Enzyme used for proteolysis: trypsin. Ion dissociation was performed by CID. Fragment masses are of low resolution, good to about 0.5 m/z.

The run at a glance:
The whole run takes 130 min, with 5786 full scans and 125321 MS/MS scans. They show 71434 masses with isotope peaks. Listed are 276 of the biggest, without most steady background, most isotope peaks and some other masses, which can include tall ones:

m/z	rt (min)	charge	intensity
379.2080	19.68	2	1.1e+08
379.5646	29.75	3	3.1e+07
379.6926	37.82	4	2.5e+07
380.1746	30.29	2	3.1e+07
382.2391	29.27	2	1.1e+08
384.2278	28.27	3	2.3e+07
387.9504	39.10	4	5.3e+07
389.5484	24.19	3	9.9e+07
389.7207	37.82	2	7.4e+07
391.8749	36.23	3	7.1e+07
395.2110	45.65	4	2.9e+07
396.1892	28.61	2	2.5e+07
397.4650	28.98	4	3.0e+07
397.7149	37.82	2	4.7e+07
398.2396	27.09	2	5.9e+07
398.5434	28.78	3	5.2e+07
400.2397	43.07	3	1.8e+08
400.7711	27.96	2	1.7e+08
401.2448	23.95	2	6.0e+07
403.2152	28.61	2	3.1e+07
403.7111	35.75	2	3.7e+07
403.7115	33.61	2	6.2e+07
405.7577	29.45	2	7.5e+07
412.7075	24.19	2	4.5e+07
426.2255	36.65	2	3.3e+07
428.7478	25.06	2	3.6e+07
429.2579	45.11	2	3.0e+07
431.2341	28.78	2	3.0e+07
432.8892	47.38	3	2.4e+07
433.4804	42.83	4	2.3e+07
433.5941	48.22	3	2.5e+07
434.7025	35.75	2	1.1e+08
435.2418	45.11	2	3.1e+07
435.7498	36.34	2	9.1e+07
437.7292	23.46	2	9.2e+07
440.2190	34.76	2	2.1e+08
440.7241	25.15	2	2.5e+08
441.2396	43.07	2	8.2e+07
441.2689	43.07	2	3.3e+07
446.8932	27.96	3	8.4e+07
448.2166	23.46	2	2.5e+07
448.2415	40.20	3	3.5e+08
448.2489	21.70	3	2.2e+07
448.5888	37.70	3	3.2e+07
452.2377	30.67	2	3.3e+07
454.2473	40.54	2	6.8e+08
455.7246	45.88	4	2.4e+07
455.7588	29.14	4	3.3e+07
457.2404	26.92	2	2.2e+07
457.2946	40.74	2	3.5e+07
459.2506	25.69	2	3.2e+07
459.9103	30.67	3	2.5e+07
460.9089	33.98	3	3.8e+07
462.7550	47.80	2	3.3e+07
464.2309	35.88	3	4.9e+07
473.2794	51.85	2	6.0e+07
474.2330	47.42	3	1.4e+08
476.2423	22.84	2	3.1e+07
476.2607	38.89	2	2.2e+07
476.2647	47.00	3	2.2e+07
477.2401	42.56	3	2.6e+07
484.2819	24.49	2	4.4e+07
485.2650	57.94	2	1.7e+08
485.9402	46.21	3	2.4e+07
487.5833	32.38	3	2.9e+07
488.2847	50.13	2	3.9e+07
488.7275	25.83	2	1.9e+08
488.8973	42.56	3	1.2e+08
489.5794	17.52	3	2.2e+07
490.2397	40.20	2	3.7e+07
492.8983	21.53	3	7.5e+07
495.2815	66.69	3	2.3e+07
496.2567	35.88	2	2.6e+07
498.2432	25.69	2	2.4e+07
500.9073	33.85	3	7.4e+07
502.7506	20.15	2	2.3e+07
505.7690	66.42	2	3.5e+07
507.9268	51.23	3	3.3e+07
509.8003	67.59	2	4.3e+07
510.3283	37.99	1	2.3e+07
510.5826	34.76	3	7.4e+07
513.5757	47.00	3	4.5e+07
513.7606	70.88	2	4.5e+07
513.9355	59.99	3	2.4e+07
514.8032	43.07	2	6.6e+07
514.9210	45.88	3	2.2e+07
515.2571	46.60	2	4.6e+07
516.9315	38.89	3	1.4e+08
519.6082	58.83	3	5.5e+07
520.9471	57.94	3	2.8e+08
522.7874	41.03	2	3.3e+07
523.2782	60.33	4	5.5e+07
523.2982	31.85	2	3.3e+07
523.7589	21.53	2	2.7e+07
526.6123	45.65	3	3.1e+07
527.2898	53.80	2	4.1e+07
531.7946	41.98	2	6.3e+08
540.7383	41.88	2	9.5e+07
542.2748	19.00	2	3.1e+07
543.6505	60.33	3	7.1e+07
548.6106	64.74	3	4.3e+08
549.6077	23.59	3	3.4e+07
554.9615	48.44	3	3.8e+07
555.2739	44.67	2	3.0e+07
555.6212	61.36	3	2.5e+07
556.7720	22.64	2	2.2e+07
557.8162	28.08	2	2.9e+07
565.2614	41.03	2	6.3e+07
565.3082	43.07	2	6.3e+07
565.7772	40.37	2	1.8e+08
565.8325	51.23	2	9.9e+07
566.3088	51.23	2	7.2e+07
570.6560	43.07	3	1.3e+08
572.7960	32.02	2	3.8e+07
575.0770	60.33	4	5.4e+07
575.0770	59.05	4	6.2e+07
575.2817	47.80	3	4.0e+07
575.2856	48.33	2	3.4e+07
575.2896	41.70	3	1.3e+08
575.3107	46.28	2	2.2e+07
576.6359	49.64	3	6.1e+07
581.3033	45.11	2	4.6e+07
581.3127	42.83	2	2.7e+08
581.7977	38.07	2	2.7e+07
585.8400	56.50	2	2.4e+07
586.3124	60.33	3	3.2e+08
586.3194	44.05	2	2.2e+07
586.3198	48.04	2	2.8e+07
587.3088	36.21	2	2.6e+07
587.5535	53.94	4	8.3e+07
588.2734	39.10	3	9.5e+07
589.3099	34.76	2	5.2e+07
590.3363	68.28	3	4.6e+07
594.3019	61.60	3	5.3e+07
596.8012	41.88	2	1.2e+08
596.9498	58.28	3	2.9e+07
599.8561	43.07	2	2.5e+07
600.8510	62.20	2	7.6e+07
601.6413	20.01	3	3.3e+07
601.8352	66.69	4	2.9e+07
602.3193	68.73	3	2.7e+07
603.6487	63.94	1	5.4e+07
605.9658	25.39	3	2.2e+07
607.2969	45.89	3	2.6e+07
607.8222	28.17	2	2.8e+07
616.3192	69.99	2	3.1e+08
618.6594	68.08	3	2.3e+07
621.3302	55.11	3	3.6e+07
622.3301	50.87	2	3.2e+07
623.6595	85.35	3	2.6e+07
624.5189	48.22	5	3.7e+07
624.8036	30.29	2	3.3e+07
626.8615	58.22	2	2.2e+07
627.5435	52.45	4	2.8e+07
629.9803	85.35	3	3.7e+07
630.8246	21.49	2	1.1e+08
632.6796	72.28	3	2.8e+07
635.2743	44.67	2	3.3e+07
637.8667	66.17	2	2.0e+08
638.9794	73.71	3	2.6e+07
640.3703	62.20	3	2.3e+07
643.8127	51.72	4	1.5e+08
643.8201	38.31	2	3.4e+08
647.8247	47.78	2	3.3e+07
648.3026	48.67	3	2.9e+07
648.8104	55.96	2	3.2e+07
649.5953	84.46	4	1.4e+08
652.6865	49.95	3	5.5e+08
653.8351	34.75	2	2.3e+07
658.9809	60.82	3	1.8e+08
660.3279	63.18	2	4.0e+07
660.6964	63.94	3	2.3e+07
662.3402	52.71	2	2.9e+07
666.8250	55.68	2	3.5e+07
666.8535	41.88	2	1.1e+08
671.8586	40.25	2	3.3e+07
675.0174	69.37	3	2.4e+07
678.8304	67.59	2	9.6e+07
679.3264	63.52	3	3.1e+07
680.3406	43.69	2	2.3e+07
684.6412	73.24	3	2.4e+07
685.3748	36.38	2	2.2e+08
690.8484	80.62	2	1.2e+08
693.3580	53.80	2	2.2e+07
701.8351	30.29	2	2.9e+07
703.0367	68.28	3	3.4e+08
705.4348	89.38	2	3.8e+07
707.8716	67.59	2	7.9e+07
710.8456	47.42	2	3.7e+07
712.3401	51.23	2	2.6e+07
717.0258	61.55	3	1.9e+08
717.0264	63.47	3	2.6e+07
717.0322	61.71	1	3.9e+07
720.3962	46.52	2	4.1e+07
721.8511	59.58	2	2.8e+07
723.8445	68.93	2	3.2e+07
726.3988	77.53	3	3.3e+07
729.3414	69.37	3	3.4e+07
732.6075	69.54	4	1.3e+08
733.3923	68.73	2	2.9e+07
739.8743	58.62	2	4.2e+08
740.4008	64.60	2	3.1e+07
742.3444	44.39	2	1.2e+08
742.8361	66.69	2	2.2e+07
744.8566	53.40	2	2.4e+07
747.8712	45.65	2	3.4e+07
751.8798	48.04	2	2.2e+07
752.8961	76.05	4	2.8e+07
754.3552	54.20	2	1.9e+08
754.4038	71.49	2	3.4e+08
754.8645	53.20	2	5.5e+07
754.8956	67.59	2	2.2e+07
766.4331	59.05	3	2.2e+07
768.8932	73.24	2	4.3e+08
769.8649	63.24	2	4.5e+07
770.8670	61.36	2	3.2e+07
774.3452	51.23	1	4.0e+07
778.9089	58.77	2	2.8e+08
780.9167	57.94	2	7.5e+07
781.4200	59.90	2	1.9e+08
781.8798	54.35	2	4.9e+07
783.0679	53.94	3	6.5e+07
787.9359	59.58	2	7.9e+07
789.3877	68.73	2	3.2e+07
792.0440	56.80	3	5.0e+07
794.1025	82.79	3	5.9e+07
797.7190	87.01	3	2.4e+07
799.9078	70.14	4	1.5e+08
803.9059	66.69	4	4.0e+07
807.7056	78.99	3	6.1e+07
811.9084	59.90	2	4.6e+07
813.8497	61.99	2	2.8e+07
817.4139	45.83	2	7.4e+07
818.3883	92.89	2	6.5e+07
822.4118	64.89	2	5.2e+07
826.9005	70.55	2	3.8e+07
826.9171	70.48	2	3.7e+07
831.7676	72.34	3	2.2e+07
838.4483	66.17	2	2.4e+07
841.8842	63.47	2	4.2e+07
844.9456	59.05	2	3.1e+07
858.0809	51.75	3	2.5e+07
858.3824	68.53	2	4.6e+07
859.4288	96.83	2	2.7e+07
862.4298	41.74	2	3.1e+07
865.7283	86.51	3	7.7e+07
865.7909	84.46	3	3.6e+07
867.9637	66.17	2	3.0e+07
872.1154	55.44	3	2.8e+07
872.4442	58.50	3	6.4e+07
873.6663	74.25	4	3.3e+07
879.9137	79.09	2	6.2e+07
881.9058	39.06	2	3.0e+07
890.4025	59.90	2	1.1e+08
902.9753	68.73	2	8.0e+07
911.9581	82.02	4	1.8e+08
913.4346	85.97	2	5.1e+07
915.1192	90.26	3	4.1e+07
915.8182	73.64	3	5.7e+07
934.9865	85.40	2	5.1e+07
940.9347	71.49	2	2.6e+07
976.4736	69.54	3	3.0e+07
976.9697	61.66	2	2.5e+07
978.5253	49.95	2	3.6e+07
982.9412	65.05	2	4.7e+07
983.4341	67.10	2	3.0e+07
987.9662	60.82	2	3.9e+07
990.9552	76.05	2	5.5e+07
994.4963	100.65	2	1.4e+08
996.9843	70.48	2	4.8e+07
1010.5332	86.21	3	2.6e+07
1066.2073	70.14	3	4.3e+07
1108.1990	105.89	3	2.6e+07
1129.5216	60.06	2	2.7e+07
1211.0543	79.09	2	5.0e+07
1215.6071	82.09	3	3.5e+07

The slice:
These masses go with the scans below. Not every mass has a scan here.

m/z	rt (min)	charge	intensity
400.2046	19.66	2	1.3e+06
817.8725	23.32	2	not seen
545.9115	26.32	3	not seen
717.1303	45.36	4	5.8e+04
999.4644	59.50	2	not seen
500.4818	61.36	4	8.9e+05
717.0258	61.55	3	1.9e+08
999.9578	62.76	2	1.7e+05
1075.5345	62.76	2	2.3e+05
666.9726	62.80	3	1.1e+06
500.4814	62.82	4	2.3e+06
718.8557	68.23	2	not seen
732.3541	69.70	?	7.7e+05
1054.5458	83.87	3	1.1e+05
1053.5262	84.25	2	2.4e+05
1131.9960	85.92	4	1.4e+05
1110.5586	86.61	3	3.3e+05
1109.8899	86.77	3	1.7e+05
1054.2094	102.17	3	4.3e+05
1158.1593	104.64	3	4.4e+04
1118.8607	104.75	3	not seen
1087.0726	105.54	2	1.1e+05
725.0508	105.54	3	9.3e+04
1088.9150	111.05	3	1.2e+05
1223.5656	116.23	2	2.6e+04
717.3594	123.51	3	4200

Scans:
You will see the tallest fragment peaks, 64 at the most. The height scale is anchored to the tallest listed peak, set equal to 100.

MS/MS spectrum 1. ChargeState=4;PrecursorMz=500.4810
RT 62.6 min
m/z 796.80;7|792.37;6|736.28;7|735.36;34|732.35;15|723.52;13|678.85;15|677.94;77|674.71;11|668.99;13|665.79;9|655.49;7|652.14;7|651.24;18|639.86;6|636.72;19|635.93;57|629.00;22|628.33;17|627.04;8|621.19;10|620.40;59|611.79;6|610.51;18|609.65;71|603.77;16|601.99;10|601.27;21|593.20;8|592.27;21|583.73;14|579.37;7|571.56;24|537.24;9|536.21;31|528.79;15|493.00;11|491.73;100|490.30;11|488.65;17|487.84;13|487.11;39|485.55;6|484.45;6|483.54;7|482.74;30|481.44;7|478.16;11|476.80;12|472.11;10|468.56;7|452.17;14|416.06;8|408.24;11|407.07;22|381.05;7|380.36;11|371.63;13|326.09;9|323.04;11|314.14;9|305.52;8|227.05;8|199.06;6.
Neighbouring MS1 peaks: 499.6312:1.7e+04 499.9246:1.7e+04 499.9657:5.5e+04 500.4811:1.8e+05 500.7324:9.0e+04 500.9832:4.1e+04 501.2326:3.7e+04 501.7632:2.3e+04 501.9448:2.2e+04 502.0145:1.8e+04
Hits: {"DGDKNN[Deamidated]DGRIDFDEFLK": "very likely", "DGDKN[Deamidated]NDGRIDFDEFLK": "long shot"}
Interpreted peaks, assuming the first: 677.94 -> y11^2, 609.65 -> y15^3, 620.40 -> y10^2, 487.11 -> b9^2, 735.36 -> y12^2, 536.21 -> y4, 407.07 -> y3, 601.27 -> b11^2, 592.27 -> b11-H2O^2 or y9^2, 651.24 -> y5, 528.79 -> y13^3, 732.35 -> b13^2, 674.71 -> b12^2, 323.04 -> b6^2, 537.24 -> y4 13C, 416.06 -> b4, 652.14 -> y5 13C, 796.80 -> b14^2, 792.37 -> y13^2

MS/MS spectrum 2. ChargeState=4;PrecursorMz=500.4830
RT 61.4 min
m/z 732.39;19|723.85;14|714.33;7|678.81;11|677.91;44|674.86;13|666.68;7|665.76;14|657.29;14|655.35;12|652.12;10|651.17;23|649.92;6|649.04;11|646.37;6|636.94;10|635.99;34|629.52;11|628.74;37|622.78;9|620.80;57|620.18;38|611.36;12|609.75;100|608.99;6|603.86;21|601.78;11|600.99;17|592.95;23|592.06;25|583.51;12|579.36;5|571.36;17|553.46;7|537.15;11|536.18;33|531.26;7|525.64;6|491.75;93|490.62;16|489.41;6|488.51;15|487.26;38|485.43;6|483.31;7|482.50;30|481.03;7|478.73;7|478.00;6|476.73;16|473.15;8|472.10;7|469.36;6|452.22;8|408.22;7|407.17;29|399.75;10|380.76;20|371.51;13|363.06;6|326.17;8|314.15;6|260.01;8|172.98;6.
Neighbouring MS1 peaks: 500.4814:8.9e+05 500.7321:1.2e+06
The same precursor as scan 1. A modification may sit on another residue here, which would move the fragments between the two sites. Shared peaks include that scan's b12^2, b13^2, y3, y4, y5, y10^2, y11^2 and y15^3.
Hits: {"DGDKN[Deamidated]NDGRIDFDEFLK": "likely", "DGDKNN[Deamidated]DGRIDFDEFLK": "long shot"}
Interpreted peaks, assuming the first: 609.75 -> y15^3, 620.80 -> y10^2, 677.91 -> y11^2, 487.26 -> b9^2, 628.74 -> y16^3, 536.18 -> y4, 407.17 -> y3, 592.06 -> y9^2 or b11-H2O^2, 651.17 -> y5, 380.76 -> b7^2, 732.39 -> b13^2, 571.36 -> y14^3, 674.86 -> b12^2, 537.15 -> y4 13C, 652.12 -> y5 13C, 326.17 -> y5^2, 408.22 -> y3 13C, 531.26 -> b5, 172.98 -> b2

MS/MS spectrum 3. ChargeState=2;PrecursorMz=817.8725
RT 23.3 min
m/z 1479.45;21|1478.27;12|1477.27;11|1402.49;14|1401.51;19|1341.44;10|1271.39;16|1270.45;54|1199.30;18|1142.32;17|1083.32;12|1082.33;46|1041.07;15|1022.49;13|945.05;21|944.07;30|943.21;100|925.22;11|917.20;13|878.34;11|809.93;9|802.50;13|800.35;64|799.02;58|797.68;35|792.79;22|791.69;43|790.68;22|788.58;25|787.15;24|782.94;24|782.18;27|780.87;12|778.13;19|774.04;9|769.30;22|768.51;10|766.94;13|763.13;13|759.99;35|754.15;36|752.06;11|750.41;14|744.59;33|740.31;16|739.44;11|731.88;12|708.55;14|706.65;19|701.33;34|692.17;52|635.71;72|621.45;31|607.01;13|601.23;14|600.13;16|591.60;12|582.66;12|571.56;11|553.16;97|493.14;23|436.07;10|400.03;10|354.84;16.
Hits: {"RHSGDFGADAQGAMSK": "near certain"}
Interpreted peaks: 943.21 -> b9, 553.16 -> b5, 635.71 -> b13^2, 1270.45 -> b13, 692.17 -> y7, 1082.33 -> y11, 701.33 -> b14^2, 621.45 -> y6, 944.07 -> b9 13C, 493.14 -> y5, 1401.51 -> b14, 1199.30 -> b12, 1142.32 -> b11, 740.31 -> b7-NH3, 1271.39 -> b13 13C, 1402.49 -> b14 13C, 1083.32 -> y11 13C, 925.22 -> b9-H2O, 878.34 -> y9, 1341.44 -> y14, 436.07 -> y4

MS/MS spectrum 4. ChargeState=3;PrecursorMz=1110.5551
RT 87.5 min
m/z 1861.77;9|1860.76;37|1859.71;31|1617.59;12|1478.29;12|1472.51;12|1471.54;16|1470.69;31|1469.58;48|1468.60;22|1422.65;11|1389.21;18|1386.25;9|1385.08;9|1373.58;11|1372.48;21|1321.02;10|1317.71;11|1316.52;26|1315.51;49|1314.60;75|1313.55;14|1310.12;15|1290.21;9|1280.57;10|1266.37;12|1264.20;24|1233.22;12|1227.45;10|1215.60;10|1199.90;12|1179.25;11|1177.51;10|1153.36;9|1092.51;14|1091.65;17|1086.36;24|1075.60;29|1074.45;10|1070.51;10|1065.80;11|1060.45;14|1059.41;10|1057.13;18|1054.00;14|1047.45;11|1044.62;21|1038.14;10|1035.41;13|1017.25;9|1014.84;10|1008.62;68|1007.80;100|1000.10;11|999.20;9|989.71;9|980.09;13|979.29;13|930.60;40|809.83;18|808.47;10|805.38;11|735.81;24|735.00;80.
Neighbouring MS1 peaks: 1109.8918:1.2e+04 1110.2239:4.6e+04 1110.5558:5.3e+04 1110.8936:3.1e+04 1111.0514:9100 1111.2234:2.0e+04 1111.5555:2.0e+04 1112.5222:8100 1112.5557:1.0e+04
Hits: {"VVQC[Carbamidomethyl]SDLGLDKVPWDFPPDTTLLDLQ[Deamidated]NNK as its M+1 isotope": "likely"}
Interpreted peaks: 1007.80 -> y17^2, 1314.60 -> b12, 1315.51 -> b12 13C, 1469.58 -> y13, 930.60 -> b16^2, 1860.76 -> b16 13C, 1859.71 -> b16, 1470.69 -> y13 13C, 1264.20 -> y22^2, 1468.60 -> b26-H2O^2, 1372.48 -> y12, 979.29 -> b17^2, 1179.25 -> y20^2, 1373.58 -> y12 13C, 1059.41 -> y9, 1321.02 -> y23^2, 1215.60 -> b11, 1290.21 -> b23-H2O^2

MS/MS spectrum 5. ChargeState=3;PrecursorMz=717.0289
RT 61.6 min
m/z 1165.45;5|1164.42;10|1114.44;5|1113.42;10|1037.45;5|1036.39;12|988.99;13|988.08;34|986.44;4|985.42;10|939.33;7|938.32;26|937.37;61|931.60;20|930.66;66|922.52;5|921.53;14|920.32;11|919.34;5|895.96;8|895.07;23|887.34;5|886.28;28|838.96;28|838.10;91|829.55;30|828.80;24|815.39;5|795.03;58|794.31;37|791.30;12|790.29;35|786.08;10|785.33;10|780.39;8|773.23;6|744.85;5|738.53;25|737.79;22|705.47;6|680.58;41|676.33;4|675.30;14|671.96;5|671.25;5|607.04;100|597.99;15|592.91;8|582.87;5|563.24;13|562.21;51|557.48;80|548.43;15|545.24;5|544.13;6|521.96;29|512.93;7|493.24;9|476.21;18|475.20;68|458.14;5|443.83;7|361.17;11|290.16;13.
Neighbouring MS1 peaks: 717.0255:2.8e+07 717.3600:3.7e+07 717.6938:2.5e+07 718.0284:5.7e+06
Hits: {"RGTGGVDTAAVGAVFDISNADR": "near certain"}
Interpreted peaks: 607.04 -> b14^2, 838.10 -> b18^2, 557.48 -> b13^2, 475.20 -> y4, 930.66 -> b20^2, 937.37 -> y8, 562.21 -> y5, 680.58 -> b15^2, 794.31 -> b17^2, 790.29 -> y7, 988.08 -> b21^2, 521.96 -> b12^2, 938.32 -> y8 13C, 895.07 -> b19^2, 737.79 -> b16^2, 476.21 -> y4 13C, 548.43 -> b13-H2O^2, 597.99 -> b14-H2O^2, 675.30 -> y6, 921.53 -> b20-H2O^2, 563.24 -> y5 13C, 290.16 -> y2, 1036.39 -> y9, 791.30 -> y7 13C, 920.32 -> y8-NH3, 361.17 -> y3, 985.42 -> b11, 1164.42 -> y11, 1113.42 -> b13, 785.33 -> b17-H2O^2, 493.24 -> b11^2, 443.83 -> b10^2, 773.23 -> y7-NH3, 544.13 -> y5-H2O, 1037.45 -> y9 13C, 458.14 -> y4-NH3, 815.39 -> b9, 671.25 -> b15-H2O^2, 744.85 -> y15-H2O^2, 1114.44 -> b13 13C, 919.34 -> y8-H2O, 1165.45 -> y11 13C, 582.87 -> y11^2, 676.33 -> y6 13C, 986.44 -> b11 13C

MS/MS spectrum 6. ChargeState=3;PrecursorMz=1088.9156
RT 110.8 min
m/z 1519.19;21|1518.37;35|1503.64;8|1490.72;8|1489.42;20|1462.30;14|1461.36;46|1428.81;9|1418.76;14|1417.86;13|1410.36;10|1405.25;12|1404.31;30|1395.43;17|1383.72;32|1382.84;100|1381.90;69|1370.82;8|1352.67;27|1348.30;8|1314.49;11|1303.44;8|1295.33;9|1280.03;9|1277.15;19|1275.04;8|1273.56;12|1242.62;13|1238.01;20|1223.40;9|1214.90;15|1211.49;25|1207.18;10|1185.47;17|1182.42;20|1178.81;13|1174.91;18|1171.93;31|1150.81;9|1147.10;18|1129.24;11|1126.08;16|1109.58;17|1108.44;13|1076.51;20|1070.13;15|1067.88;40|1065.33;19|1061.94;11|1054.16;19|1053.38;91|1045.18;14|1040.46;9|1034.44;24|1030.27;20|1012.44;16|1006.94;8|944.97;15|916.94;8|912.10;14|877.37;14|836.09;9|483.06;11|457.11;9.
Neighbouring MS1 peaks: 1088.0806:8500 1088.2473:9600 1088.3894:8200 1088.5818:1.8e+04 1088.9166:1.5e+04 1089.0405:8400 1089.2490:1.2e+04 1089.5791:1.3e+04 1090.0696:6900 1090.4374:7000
Hits: {"EDVMNISLQSGVLSSFTAFIAINKELNKPV": "likely"}
Interpreted peaks: 1461.36 -> y27^2, 1404.31 -> b26^2, 1030.27 -> b9, 1182.42 -> y22^2, 1108.44 -> y10-NH3, 457.11 -> y4, 1348.30 -> b25^2

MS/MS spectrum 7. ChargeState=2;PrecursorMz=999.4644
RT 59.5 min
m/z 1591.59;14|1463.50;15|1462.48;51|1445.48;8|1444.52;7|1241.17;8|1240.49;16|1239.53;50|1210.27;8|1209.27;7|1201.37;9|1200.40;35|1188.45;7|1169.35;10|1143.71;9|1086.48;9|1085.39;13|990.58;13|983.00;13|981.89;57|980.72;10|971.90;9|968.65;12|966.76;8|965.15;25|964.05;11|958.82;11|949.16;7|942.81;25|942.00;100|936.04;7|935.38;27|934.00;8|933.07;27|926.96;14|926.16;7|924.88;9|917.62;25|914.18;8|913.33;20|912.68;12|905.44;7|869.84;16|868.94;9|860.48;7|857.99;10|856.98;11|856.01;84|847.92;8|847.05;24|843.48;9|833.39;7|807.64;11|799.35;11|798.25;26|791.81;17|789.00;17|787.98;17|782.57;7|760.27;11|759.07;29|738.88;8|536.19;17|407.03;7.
Hits: {"DGDKNNDGRIDFDEFLK": "near certain"}
Interpreted peaks: 942.00 -> y16^2, 856.01 -> y14^2, 1462.48 -> b13, 1239.53 -> y10, 1200.40 -> b11, 759.07 -> b7, 798.25 -> y6, 913.33 -> y7, 791.81 -> y13^2, 536.19 -> y4, 869.84 -> b15^2, 1240.49 -> y10 13C, 1463.50 -> b13 13C, 1591.59 -> b14, 990.58 -> precursor-H2O^2, 1085.39 -> b10, 799.35 -> y6 13C, 1086.48 -> b10 13C, 1201.37 -> b11 13C, 914.18 -> y7 13C, 1445.48 -> b13-NH3, 407.03 -> y3, 1444.52 -> b13-H2O

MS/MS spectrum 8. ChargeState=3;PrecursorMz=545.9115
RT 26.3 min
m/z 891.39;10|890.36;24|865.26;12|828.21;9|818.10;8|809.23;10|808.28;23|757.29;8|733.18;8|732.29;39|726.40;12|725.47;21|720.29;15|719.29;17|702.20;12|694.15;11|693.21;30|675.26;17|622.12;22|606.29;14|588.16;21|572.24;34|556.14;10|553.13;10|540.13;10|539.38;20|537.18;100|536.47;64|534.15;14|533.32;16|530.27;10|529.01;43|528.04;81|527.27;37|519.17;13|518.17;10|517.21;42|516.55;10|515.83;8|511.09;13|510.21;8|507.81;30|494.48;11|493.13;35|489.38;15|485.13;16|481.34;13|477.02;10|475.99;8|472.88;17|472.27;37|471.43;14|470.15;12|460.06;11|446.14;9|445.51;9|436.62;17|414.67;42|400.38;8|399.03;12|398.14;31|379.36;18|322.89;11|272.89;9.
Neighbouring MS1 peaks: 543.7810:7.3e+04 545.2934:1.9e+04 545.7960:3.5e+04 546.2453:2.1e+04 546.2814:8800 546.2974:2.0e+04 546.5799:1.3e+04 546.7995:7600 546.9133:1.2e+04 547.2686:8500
Hits: {"RHSGDFGADAQ[Deamidated]GAMSK": "near certain"}
Interpreted peaks: 414.67 -> b8^2, 472.27 -> b9^2, 493.13 -> y5, 572.24 -> b11^2, 507.81 -> b10^2, 693.21 -> y7, 808.28 -> y8, 622.12 -> y6, 675.26 -> y7-H2O, 694.15 -> y7 13C, 809.23 -> y8 13C, 553.13 -> b5, 828.21 -> b8, 757.29 -> b7

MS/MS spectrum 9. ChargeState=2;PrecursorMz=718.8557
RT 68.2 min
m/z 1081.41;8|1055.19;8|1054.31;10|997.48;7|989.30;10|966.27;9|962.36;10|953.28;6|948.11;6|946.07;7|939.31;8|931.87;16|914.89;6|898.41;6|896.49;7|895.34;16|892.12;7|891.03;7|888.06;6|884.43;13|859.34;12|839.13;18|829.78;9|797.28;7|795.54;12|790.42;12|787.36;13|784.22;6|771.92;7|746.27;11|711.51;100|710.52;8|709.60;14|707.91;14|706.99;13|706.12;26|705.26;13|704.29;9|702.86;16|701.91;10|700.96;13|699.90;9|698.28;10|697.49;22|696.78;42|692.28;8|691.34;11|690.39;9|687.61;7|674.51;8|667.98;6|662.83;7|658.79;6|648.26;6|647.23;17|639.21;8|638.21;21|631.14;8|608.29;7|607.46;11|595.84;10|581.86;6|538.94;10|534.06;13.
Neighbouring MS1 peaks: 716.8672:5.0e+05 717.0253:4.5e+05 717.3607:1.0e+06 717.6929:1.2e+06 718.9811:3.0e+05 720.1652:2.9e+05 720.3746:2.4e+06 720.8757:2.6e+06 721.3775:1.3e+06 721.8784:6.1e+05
Hits: {"LSMDMLVLEEEK": "very likely"}
Interpreted peaks: 647.23 -> y5, 534.06 -> y4, 859.34 -> y7, 790.42 -> b7, 746.27 -> y6, 691.34 -> b6, 648.26 -> y5 13C

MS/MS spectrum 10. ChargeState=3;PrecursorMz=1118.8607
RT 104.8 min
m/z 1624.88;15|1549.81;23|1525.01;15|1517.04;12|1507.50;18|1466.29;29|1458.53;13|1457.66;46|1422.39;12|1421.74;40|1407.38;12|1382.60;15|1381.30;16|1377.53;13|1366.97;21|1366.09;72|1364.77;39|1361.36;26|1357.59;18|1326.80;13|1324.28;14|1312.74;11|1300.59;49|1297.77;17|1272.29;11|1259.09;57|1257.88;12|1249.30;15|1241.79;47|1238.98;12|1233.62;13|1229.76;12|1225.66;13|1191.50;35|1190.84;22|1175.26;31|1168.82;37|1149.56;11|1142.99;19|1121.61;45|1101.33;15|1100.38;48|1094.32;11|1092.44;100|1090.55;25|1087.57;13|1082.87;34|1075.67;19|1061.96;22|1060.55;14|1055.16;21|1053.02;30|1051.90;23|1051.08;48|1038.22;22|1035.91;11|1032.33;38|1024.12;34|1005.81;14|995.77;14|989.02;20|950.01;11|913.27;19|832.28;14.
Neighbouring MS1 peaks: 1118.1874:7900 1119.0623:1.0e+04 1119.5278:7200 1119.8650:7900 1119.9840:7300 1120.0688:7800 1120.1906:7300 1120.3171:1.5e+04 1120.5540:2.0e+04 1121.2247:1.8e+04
Hits: {"GPENLHYDQGC[Carbamidomethyl]QTSRTKMTGSAPPPSPTPNK as its M+1 isotope": "long shot"}
Interpreted peaks: 1092.44 -> y11, 1259.09 -> b23^2, 1024.12 -> y28^3, 1175.26 -> b21^2, 1382.60 -> b12-NH3, 1233.62 -> y13-NH3, 1422.39 -> y26^2, 1272.29 -> y24^2, 1149.56 -> y12

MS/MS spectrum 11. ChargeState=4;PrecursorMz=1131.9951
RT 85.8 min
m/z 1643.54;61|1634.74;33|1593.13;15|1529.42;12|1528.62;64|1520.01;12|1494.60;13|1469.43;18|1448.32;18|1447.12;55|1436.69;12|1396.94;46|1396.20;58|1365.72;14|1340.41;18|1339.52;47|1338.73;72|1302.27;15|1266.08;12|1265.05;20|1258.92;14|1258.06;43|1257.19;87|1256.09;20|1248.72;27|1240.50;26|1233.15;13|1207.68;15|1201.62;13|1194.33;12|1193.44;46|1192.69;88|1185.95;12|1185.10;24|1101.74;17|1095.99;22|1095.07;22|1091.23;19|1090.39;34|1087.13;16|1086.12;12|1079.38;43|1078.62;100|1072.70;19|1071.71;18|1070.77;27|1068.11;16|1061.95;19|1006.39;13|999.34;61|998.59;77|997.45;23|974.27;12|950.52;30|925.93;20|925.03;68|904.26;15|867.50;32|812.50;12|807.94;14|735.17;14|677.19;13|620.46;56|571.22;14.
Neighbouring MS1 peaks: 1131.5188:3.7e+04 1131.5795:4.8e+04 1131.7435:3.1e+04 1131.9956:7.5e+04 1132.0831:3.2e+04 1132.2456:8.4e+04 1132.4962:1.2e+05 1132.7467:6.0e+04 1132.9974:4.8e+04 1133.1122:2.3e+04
Hits: {"TMGHQWYWSYEYTDYEDLC[Carbamidomethyl]FDSYMIPTNDLKPGELR as its M+1 isotope": "very likely"}
Interpreted peaks: 1078.62 -> y18^2, 1192.69 -> y20^2, 1257.19 -> y21^2, 998.59 -> y17^2, 1338.73 -> y22^2 or b20^2, 925.03 -> b14^2 or y16^2, 1528.62 -> y25^2, 1643.54 -> b25^2, 1396.20 -> b21^2 or y23^2, 620.46 -> y11^2, 1447.12 -> y24^2, 1090.39 -> b8, 867.50 -> b13^2 or y15^2, 1185.10 -> b18^2, 1256.09 -> b19-H2O^2 or y30-H2O^3, 1265.05 -> b19^2, 1091.23 -> b8 13C, 1207.68 -> y29^3, 1593.13 -> y26^2, 904.26 -> b7, 571.22 -> y5, 1006.39 -> b15^2, 812.50 -> y7

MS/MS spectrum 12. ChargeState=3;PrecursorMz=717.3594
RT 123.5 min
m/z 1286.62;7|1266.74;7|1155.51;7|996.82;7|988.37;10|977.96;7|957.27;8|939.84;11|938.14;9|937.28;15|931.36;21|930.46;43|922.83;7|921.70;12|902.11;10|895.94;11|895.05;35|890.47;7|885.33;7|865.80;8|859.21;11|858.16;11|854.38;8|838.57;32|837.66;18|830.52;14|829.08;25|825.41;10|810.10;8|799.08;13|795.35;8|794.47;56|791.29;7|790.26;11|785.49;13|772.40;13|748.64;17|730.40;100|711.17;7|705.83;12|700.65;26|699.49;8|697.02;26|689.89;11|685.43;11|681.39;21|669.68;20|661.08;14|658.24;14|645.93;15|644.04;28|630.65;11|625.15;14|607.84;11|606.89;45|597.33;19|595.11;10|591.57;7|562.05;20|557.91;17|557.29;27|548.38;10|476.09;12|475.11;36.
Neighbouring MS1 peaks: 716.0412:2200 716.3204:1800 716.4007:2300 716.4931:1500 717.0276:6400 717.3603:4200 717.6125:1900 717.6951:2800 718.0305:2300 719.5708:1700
Hits: {"RGTGGVDTAAVGAVFDISNADR as its M+1 isotope": "long shot"}
Interpreted peaks: 794.47 -> b17^2, 606.89 -> b14^2, 930.46 -> b20^2, 475.11 -> y4, 895.05 -> b19^2, 557.29 -> b13^2, 562.05 -> y5, 937.28 -> y8, 658.24 -> y6-NH3, 625.15 -> b7-H2O, 785.49 -> b17-H2O^2, 476.09 -> y4 13C, 790.26 -> y7, 548.38 -> b13-H2O^2, 938.14 -> y8 13C, 996.82 -> y21^2, 791.29 -> y7 13C, 711.17 -> precursor-H2O^3

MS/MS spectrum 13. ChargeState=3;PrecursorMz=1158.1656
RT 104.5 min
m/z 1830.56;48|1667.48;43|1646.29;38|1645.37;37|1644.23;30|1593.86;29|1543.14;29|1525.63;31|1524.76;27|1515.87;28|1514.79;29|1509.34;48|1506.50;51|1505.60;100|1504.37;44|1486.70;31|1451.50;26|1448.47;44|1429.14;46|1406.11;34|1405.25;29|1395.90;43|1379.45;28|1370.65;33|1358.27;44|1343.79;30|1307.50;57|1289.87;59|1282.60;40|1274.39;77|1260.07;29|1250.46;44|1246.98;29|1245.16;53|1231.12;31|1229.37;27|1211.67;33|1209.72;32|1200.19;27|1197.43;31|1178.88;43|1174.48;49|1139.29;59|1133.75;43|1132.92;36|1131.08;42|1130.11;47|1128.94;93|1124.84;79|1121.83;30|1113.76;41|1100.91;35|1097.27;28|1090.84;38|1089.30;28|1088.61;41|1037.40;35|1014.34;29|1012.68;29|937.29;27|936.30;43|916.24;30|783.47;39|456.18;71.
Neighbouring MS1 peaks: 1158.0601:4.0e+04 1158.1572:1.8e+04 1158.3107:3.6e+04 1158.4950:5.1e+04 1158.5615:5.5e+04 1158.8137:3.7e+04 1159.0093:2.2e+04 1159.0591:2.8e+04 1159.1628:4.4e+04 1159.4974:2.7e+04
Hits: {"AGEEVEGDEDENMVYYFLEESTGYMEPALR": "very likely"}
Interpreted peaks: 1274.39 -> b12, 456.18 -> y4, 1830.56 -> b16, 1509.34 -> b26^2, 1504.37 -> b14, 936.30 -> y8, 1667.48 -> b15, 1037.40 -> y9, 1343.79 -> y22^2, 916.24 -> b9, 1405.25 -> b13, 1260.07 -> b22-H2O^2, 1379.45 -> b24^2, 937.29 -> y8 13C

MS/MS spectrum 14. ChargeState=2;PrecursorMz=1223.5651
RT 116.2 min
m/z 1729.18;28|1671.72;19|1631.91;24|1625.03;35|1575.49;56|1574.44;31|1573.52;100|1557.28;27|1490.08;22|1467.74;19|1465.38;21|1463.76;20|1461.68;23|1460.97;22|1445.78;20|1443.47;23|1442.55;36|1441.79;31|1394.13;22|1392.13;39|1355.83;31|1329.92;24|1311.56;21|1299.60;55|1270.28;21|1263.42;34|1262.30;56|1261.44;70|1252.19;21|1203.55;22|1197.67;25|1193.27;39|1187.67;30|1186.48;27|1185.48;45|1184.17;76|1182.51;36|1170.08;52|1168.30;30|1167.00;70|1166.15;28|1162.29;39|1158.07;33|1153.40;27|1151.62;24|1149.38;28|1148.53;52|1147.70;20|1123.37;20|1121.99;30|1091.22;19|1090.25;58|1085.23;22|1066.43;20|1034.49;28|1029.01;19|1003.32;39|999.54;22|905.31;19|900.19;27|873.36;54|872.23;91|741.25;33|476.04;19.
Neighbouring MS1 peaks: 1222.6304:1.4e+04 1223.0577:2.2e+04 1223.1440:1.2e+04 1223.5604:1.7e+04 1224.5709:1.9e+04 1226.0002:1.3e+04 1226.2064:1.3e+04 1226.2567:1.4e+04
Hits: {"DIETFYNTTVEEMPMNVADLI as its M+1 isotope": "long shot"}
Interpreted peaks: 1573.52 -> b13, 872.23 -> y8, 1261.44 -> y11, 1262.30 -> y11 13C, 873.36 -> y8 13C, 1003.32 -> y9, 1442.55 -> b12, 741.25 -> a6, 1574.44 -> b13 13C, 1461.68 -> y13, 1443.47 -> b12 13C, 1085.23 -> b9

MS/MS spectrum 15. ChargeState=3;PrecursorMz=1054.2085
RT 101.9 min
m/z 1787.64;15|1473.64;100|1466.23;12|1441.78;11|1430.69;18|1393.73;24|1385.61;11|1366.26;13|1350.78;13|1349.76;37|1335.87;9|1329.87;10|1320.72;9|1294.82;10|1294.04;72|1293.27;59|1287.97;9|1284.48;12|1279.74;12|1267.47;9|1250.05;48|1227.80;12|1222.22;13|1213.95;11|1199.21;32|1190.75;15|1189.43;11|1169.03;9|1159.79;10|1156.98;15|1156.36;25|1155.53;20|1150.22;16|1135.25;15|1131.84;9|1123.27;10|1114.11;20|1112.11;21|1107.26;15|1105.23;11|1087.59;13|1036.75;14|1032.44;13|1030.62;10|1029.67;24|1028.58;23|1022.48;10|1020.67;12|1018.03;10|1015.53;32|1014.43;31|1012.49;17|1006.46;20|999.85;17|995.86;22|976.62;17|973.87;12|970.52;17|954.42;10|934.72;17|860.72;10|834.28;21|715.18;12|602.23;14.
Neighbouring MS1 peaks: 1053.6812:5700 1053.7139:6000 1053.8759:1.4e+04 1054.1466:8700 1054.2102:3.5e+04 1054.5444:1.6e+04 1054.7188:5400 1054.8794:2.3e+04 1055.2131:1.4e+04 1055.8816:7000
Hits: {"TLSC[Carbamidomethyl]LSTSTDAASVVHSTDLVVEAIVENLK as its M+1 isotope": "very likely"}
Interpreted peaks: 1473.64 -> y28^2, 1293.27 -> y25^2, 1250.05 -> y24^2, 1349.76 -> y26^2, 1199.21 -> y23^2, 1014.43 -> y9, 1393.73 -> b27^2, 834.28 -> y15^2, 1114.11 -> b22-H2O^2, 1155.53 -> y22^2, 976.62 -> y18^2, 1012.49 -> y19^2, 602.23 -> y5, 1279.74 -> b25^2, 1441.78 -> b28-H2O^2, 1105.23 -> y21^2, 1123.27 -> b22^2

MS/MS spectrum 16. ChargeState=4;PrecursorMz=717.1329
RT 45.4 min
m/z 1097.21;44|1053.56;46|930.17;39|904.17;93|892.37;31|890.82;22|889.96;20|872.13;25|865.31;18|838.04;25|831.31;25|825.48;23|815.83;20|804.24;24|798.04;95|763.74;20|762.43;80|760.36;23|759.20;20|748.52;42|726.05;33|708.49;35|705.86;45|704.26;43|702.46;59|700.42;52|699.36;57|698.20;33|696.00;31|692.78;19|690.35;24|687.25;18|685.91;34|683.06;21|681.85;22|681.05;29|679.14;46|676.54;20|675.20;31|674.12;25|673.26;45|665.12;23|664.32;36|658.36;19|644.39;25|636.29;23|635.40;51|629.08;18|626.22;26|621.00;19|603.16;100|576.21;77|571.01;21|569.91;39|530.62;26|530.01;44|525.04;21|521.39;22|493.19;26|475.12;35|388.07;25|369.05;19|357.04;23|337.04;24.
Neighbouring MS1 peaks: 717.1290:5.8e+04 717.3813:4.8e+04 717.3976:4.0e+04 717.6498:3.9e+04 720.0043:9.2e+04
Hits: {"AALHVVSKPVQEVHPDVPMASPNVSTR": "very likely"}
Interpreted peaks: 603.16 -> b17^3, 904.17 -> b17^2, 576.21 -> y5, 1053.56 -> b20^2, 673.26 -> y6, 1097.21 -> b21^2, 748.52 -> b14^2, 685.91 -> y13^2, 674.12 -> y6 13C, 831.31 -> y8, 804.24 -> y15^2, 760.36 -> y7, 759.20 -> y21^3

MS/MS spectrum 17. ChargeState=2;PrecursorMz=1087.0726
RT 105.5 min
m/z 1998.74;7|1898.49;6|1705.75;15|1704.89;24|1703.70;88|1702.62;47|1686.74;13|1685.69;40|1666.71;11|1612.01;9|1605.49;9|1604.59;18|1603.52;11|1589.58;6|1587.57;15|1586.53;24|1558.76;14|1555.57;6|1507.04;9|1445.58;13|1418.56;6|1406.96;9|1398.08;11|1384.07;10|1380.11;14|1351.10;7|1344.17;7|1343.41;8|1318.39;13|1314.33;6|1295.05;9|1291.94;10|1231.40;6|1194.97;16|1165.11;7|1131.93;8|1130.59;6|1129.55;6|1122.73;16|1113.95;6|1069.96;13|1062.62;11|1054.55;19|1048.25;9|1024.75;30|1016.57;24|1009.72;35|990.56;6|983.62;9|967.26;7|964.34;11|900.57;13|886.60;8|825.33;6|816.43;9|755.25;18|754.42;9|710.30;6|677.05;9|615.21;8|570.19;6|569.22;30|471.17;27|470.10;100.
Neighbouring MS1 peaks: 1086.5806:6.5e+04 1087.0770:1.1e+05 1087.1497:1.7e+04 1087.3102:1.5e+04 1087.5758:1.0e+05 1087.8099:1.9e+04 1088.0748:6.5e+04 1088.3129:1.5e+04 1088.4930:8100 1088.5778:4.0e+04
Hits: {"TLWTILDVTDQ[Deamidated]MWVPVVR": "very likely"}
Interpreted peaks: 470.10 -> y4, 1703.70 -> b14, 1685.69 -> b14-H2O, 569.22 -> y5, 471.17 -> y4 13C, 1586.53 -> b13-H2O, 1704.89 -> b14 13C, 1604.59 -> b13, 755.25 -> y6, 1558.76 -> y13, 1445.58 -> y12, 1686.74 -> b14-H2O 13C, 1605.49 -> b13 13C, 615.21 -> b5, 570.19 -> y5 13C, 1231.40 -> y10, 1418.56 -> b12, 710.30 -> b6-H2O, 825.33 -> b7-H2O

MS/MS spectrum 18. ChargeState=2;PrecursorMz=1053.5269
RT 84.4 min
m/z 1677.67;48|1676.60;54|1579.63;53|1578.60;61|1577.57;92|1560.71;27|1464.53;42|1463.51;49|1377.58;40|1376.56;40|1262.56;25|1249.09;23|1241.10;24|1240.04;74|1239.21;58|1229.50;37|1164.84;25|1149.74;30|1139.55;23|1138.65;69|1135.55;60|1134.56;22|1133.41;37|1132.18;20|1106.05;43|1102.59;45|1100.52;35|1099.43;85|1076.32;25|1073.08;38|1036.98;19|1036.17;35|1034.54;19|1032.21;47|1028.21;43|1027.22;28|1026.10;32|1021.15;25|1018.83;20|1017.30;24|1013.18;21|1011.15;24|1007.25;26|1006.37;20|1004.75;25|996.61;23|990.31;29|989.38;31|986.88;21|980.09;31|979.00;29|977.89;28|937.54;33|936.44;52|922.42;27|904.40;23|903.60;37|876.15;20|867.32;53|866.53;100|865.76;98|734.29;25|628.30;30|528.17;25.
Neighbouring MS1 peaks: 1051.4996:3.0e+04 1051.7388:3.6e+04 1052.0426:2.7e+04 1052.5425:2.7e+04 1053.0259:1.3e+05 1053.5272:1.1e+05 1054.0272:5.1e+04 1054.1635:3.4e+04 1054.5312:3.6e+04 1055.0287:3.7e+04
Hits: {"SPLMVNSNYYAMDFVLIK as its M+1 isotope": "very likely"}
Interpreted peaks: 1577.57 -> y13, 1099.43 -> y9, 1578.60 -> y13 13C, 1676.60 -> y14, 936.44 -> y8, 1463.51 -> y12, 1677.67 -> y14 13C, 1464.53 -> y12 13C, 1377.58 -> y11 13C, 1376.56 -> y11, 1100.52 -> y9 13C, 937.54 -> y8 13C, 734.29 -> y6, 1262.56 -> y10, 528.17 -> b5, 1006.37 -> b9

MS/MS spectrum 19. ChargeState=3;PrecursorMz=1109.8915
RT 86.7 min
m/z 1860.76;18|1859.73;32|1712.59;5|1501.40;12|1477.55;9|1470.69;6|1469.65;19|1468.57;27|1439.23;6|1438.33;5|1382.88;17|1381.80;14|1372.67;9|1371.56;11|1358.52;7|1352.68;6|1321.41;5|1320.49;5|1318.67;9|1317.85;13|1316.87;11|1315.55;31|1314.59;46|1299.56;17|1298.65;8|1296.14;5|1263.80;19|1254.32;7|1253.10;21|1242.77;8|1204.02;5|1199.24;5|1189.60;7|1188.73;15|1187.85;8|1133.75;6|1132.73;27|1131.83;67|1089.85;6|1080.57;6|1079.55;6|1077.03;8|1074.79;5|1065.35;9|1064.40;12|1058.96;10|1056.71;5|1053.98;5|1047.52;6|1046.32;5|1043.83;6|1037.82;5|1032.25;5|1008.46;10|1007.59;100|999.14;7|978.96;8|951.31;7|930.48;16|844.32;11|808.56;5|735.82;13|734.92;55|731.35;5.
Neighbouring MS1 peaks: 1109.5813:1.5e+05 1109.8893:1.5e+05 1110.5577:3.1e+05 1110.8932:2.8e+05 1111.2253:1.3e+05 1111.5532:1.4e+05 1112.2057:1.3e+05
Hits: {"VVQC[Carbamidomethyl]SDLGLDKVPWDFPPDTTLLDLQNNK": "very likely"}
Interpreted peaks: 1007.59 -> y17^2, 734.92 -> y13^2, 1314.59 -> b12, 1859.73 -> b16, 1315.55 -> b12 13C, 1468.57 -> y13, 1469.65 -> y13 13C, 1263.80 -> y22^2, 1860.76 -> b16 13C, 1299.56 -> b23^2, 930.48 -> b16^2, 1501.40 -> y26^2, 844.32 -> y7, 1371.56 -> y12, 1372.67 -> y12 13C, 1477.55 -> b26^2, 978.96 -> b17^2, 1242.77 -> b22^2, 808.56 -> y14^2, 731.35 -> y6

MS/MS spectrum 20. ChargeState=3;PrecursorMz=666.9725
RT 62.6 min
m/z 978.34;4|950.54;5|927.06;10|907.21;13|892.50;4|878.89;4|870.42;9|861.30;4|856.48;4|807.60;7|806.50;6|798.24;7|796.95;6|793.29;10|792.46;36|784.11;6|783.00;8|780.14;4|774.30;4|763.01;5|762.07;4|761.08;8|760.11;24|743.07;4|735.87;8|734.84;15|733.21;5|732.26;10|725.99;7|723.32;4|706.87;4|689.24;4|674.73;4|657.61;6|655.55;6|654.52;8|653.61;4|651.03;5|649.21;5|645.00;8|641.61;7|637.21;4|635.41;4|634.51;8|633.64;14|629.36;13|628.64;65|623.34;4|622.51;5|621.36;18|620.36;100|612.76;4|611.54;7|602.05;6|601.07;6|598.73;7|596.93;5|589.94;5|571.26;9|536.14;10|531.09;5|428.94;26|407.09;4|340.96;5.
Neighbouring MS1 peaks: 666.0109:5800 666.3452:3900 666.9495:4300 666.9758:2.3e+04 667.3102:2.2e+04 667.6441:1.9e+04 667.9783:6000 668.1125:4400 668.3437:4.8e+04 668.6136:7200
Same neutral mass as scan 1, at another charge and at about the same time. A modification may sit on another residue here, which would move the fragments between the two sites. Recurring here: scan 1's b13^2, y3, y4, y10^2 and y13^2.
Hits: {"DGDKN[Deamidated]NDGRIDFDEFLK": "very likely"}
Interpreted peaks: 620.36 -> y10^2, 628.64 -> y16^3, 792.46 -> y13^2, 760.11 -> b7, 734.84 -> y12^2, 732.26 -> b13^2, 536.14 -> y4, 927.06 -> b16^2, 571.26 -> y14^3, 870.42 -> b15^2, 645.00 -> b6, 761.08 -> b7 13C, 798.24 -> y6, 531.09 -> b5, 407.09 -> y3

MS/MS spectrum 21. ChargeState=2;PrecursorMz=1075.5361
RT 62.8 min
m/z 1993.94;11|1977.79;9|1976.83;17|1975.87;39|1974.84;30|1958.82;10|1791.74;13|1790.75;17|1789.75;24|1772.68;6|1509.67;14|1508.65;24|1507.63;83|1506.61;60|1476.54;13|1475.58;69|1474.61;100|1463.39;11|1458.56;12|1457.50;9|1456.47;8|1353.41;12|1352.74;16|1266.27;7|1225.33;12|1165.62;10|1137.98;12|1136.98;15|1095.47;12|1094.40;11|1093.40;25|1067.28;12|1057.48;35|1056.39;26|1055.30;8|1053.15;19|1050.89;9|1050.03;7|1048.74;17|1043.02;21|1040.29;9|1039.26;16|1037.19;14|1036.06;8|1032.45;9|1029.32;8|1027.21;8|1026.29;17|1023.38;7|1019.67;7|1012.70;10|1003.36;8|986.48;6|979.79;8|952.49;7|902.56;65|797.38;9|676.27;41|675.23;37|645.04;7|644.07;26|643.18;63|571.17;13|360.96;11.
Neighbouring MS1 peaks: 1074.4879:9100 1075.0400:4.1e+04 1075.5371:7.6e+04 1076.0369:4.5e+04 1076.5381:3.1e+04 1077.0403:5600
Hits: {"RGTGGVDTAAVGAVFDISN[Deamidated]ADR": "toss-up"}
Interpreted peaks: 1474.61 -> b16, 1507.63 -> y15, 1475.58 -> b16 13C, 643.18 -> b7, 676.27 -> y6, 644.07 -> b7 13C, 1789.75 -> b19, 1508.65 -> y15 13C, 1790.75 -> b19 13C, 1095.47 -> b13-H2O, 360.96 -> y3, 1993.94 -> y21, 1958.82 -> b21-NH3, 1165.62 -> y11, 797.38 -> b9-H2O, 1772.68 -> b19-NH3

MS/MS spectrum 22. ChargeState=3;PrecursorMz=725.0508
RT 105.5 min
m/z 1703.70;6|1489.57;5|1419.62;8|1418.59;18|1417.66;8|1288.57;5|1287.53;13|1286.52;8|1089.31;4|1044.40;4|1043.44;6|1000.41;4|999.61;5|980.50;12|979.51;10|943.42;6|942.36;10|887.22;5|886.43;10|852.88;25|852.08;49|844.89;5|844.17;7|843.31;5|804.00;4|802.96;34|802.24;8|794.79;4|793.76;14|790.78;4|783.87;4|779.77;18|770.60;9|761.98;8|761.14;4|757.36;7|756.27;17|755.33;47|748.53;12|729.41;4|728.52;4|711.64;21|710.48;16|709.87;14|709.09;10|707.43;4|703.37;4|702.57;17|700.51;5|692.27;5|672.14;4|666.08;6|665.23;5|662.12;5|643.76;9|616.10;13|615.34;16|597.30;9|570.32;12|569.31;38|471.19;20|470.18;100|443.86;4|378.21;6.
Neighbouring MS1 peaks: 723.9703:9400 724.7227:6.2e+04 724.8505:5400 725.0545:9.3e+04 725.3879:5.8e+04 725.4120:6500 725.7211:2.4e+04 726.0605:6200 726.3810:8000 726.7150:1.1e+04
Same neutral mass as scan 17, at another charge and at about the same time. Shared peaks include that scan's b5, b12, b14, y4, y5 and y6.
Hits: {"TLWTILDVTDQ[Deamidated]MWVPVVR": "very likely", "TLWTILDVTDQMWVPVVR as its M+1 isotope": "long shot"}
Interpreted peaks, assuming the first: 470.18 -> y4, 852.08 -> b14^2, 755.33 -> y6, 569.31 -> y5, 802.96 -> b13^2, 471.19 -> y4 13C, 779.77 -> y13^2, 1418.59 -> b12, 756.27 -> y6 13C, 615.34 -> b5, 709.87 -> b12^2, 793.76 -> b13-H2O^2, 1287.53 -> b11, 570.32 -> y5 13C, 980.50 -> y16^2, 886.43 -> y7, 942.36 -> b8, 597.30 -> b5-H2O, 1419.62 -> b12 13C, 1043.44 -> b9, 943.42 -> b8 13C, 378.21 -> y6^2, 1703.70 -> b14, 1288.57 -> b11 13C, 443.86 -> y7^2, 1044.40 -> b9 13C

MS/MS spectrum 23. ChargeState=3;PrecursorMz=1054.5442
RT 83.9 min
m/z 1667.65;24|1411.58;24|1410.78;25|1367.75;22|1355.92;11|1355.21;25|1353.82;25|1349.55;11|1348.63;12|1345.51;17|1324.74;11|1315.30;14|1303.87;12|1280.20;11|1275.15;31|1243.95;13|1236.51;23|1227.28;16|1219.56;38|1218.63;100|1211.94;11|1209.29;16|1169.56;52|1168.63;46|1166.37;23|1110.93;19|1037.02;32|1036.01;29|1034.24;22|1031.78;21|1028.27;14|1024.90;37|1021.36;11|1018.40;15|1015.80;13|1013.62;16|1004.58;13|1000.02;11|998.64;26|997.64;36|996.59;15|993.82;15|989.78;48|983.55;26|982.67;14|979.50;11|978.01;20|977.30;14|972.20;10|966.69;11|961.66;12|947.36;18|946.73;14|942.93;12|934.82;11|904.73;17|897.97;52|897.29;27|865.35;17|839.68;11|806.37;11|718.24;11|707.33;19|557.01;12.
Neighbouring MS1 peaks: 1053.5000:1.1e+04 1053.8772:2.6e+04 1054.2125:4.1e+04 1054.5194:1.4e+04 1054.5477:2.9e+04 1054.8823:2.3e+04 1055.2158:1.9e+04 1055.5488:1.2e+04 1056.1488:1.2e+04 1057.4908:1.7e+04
Hits: {"VIQLGTLVDN[Deamidated]LTVDPATGDILAGC[Carbamidomethyl]HPNPMK as its M+1 isotope": "likely", "VIQLGTLVDNLTVDPATGDILAGC[Carbamidomethyl]HPN[Deamidated]PMK as its M+1 isotope": "long shot"}
Interpreted peaks, assuming the first: 1218.63 -> y23^2, 997.64 -> y19^2, 1275.15 -> y24^2, 897.29 -> y17^2 or y26-H2O^3, 1410.78 -> y27^2, 1367.75 -> b13, 947.36 -> y18^2, 865.35 -> y7-H2O, 1021.36 -> y29^3

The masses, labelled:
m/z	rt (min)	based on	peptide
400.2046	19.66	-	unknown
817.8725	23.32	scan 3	RHSGDFGADAQGAMSK
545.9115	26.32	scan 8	RHSGDFGADAQ[Deamidated]GAMSK
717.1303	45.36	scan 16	AALHVVSKPVQEVHPDVPMASPNVSTR
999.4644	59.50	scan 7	DGDKNNDGRIDFDEFLK
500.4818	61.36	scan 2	DGDKN[Deamidated]NDGRIDFDEFLK (site uncertain)
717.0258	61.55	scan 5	RGTGGVDTAAVGAVFDISNADR
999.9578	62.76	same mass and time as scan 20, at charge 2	DGDKN[Deamidated]NDGRIDFDEFLK
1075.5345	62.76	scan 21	RGTGGVDTAAVGAVFDISN[Deamidated]ADR (uncertain)
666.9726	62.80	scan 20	DGDKN[Deamidated]NDGRIDFDEFLK
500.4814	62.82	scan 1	DGDKNN[Deamidated]DGRIDFDEFLK (site uncertain)
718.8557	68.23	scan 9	LSMDMLVLEEEK
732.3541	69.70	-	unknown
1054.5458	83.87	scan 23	VIQLGTLVDN[Deamidated]LTVDPATGDILAGC[Carbamidomethyl]HPNPMK as its M+1 isotope (uncertain)
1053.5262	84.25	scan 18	SPLMVNSNYYAMDFVLIK as its M+1 isotope
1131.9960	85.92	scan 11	TMGHQWYWSYEYTDYEDLC[Carbamidomethyl]FDSYMIPTNDLKPGELR as its M+1 isotope
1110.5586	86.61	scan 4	VVQC[Carbamidomethyl]SDLGLDKVPWDFPPDTTLLDLQ[Deamidated]NNK as its M+1 isotope (uncertain)
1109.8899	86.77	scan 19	VVQC[Carbamidomethyl]SDLGLDKVPWDFPPDTTLLDLQNNK
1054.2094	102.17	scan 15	TLSC[Carbamidomethyl]LSTSTDAASVVHSTDLVVEAIVENLK as its M+1 isotope
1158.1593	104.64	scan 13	AGEEVEGDEDENMVYYFLEESTGYMEPALR
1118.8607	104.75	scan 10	GPENLHYDQGC[Carbamidomethyl]QTSRTKMTGSAPPPSPTPNK as its M+1 isotope (only a guess)
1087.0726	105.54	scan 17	TLWTILDVTDQ[Deamidated]MWVPVVR
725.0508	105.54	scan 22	TLWTILDVTDQ[Deamidated]MWVPVVR
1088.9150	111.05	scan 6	EDVMNISLQSGVLSSFTAFIAINKELNKPV (uncertain)
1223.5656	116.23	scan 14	DIETFYNTTVEEMPMNVADLI as its M+1 isotope (only a guess)
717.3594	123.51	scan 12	RGTGGVDTAAVGAVFDISNADR as its M+1 isotope (only a guess)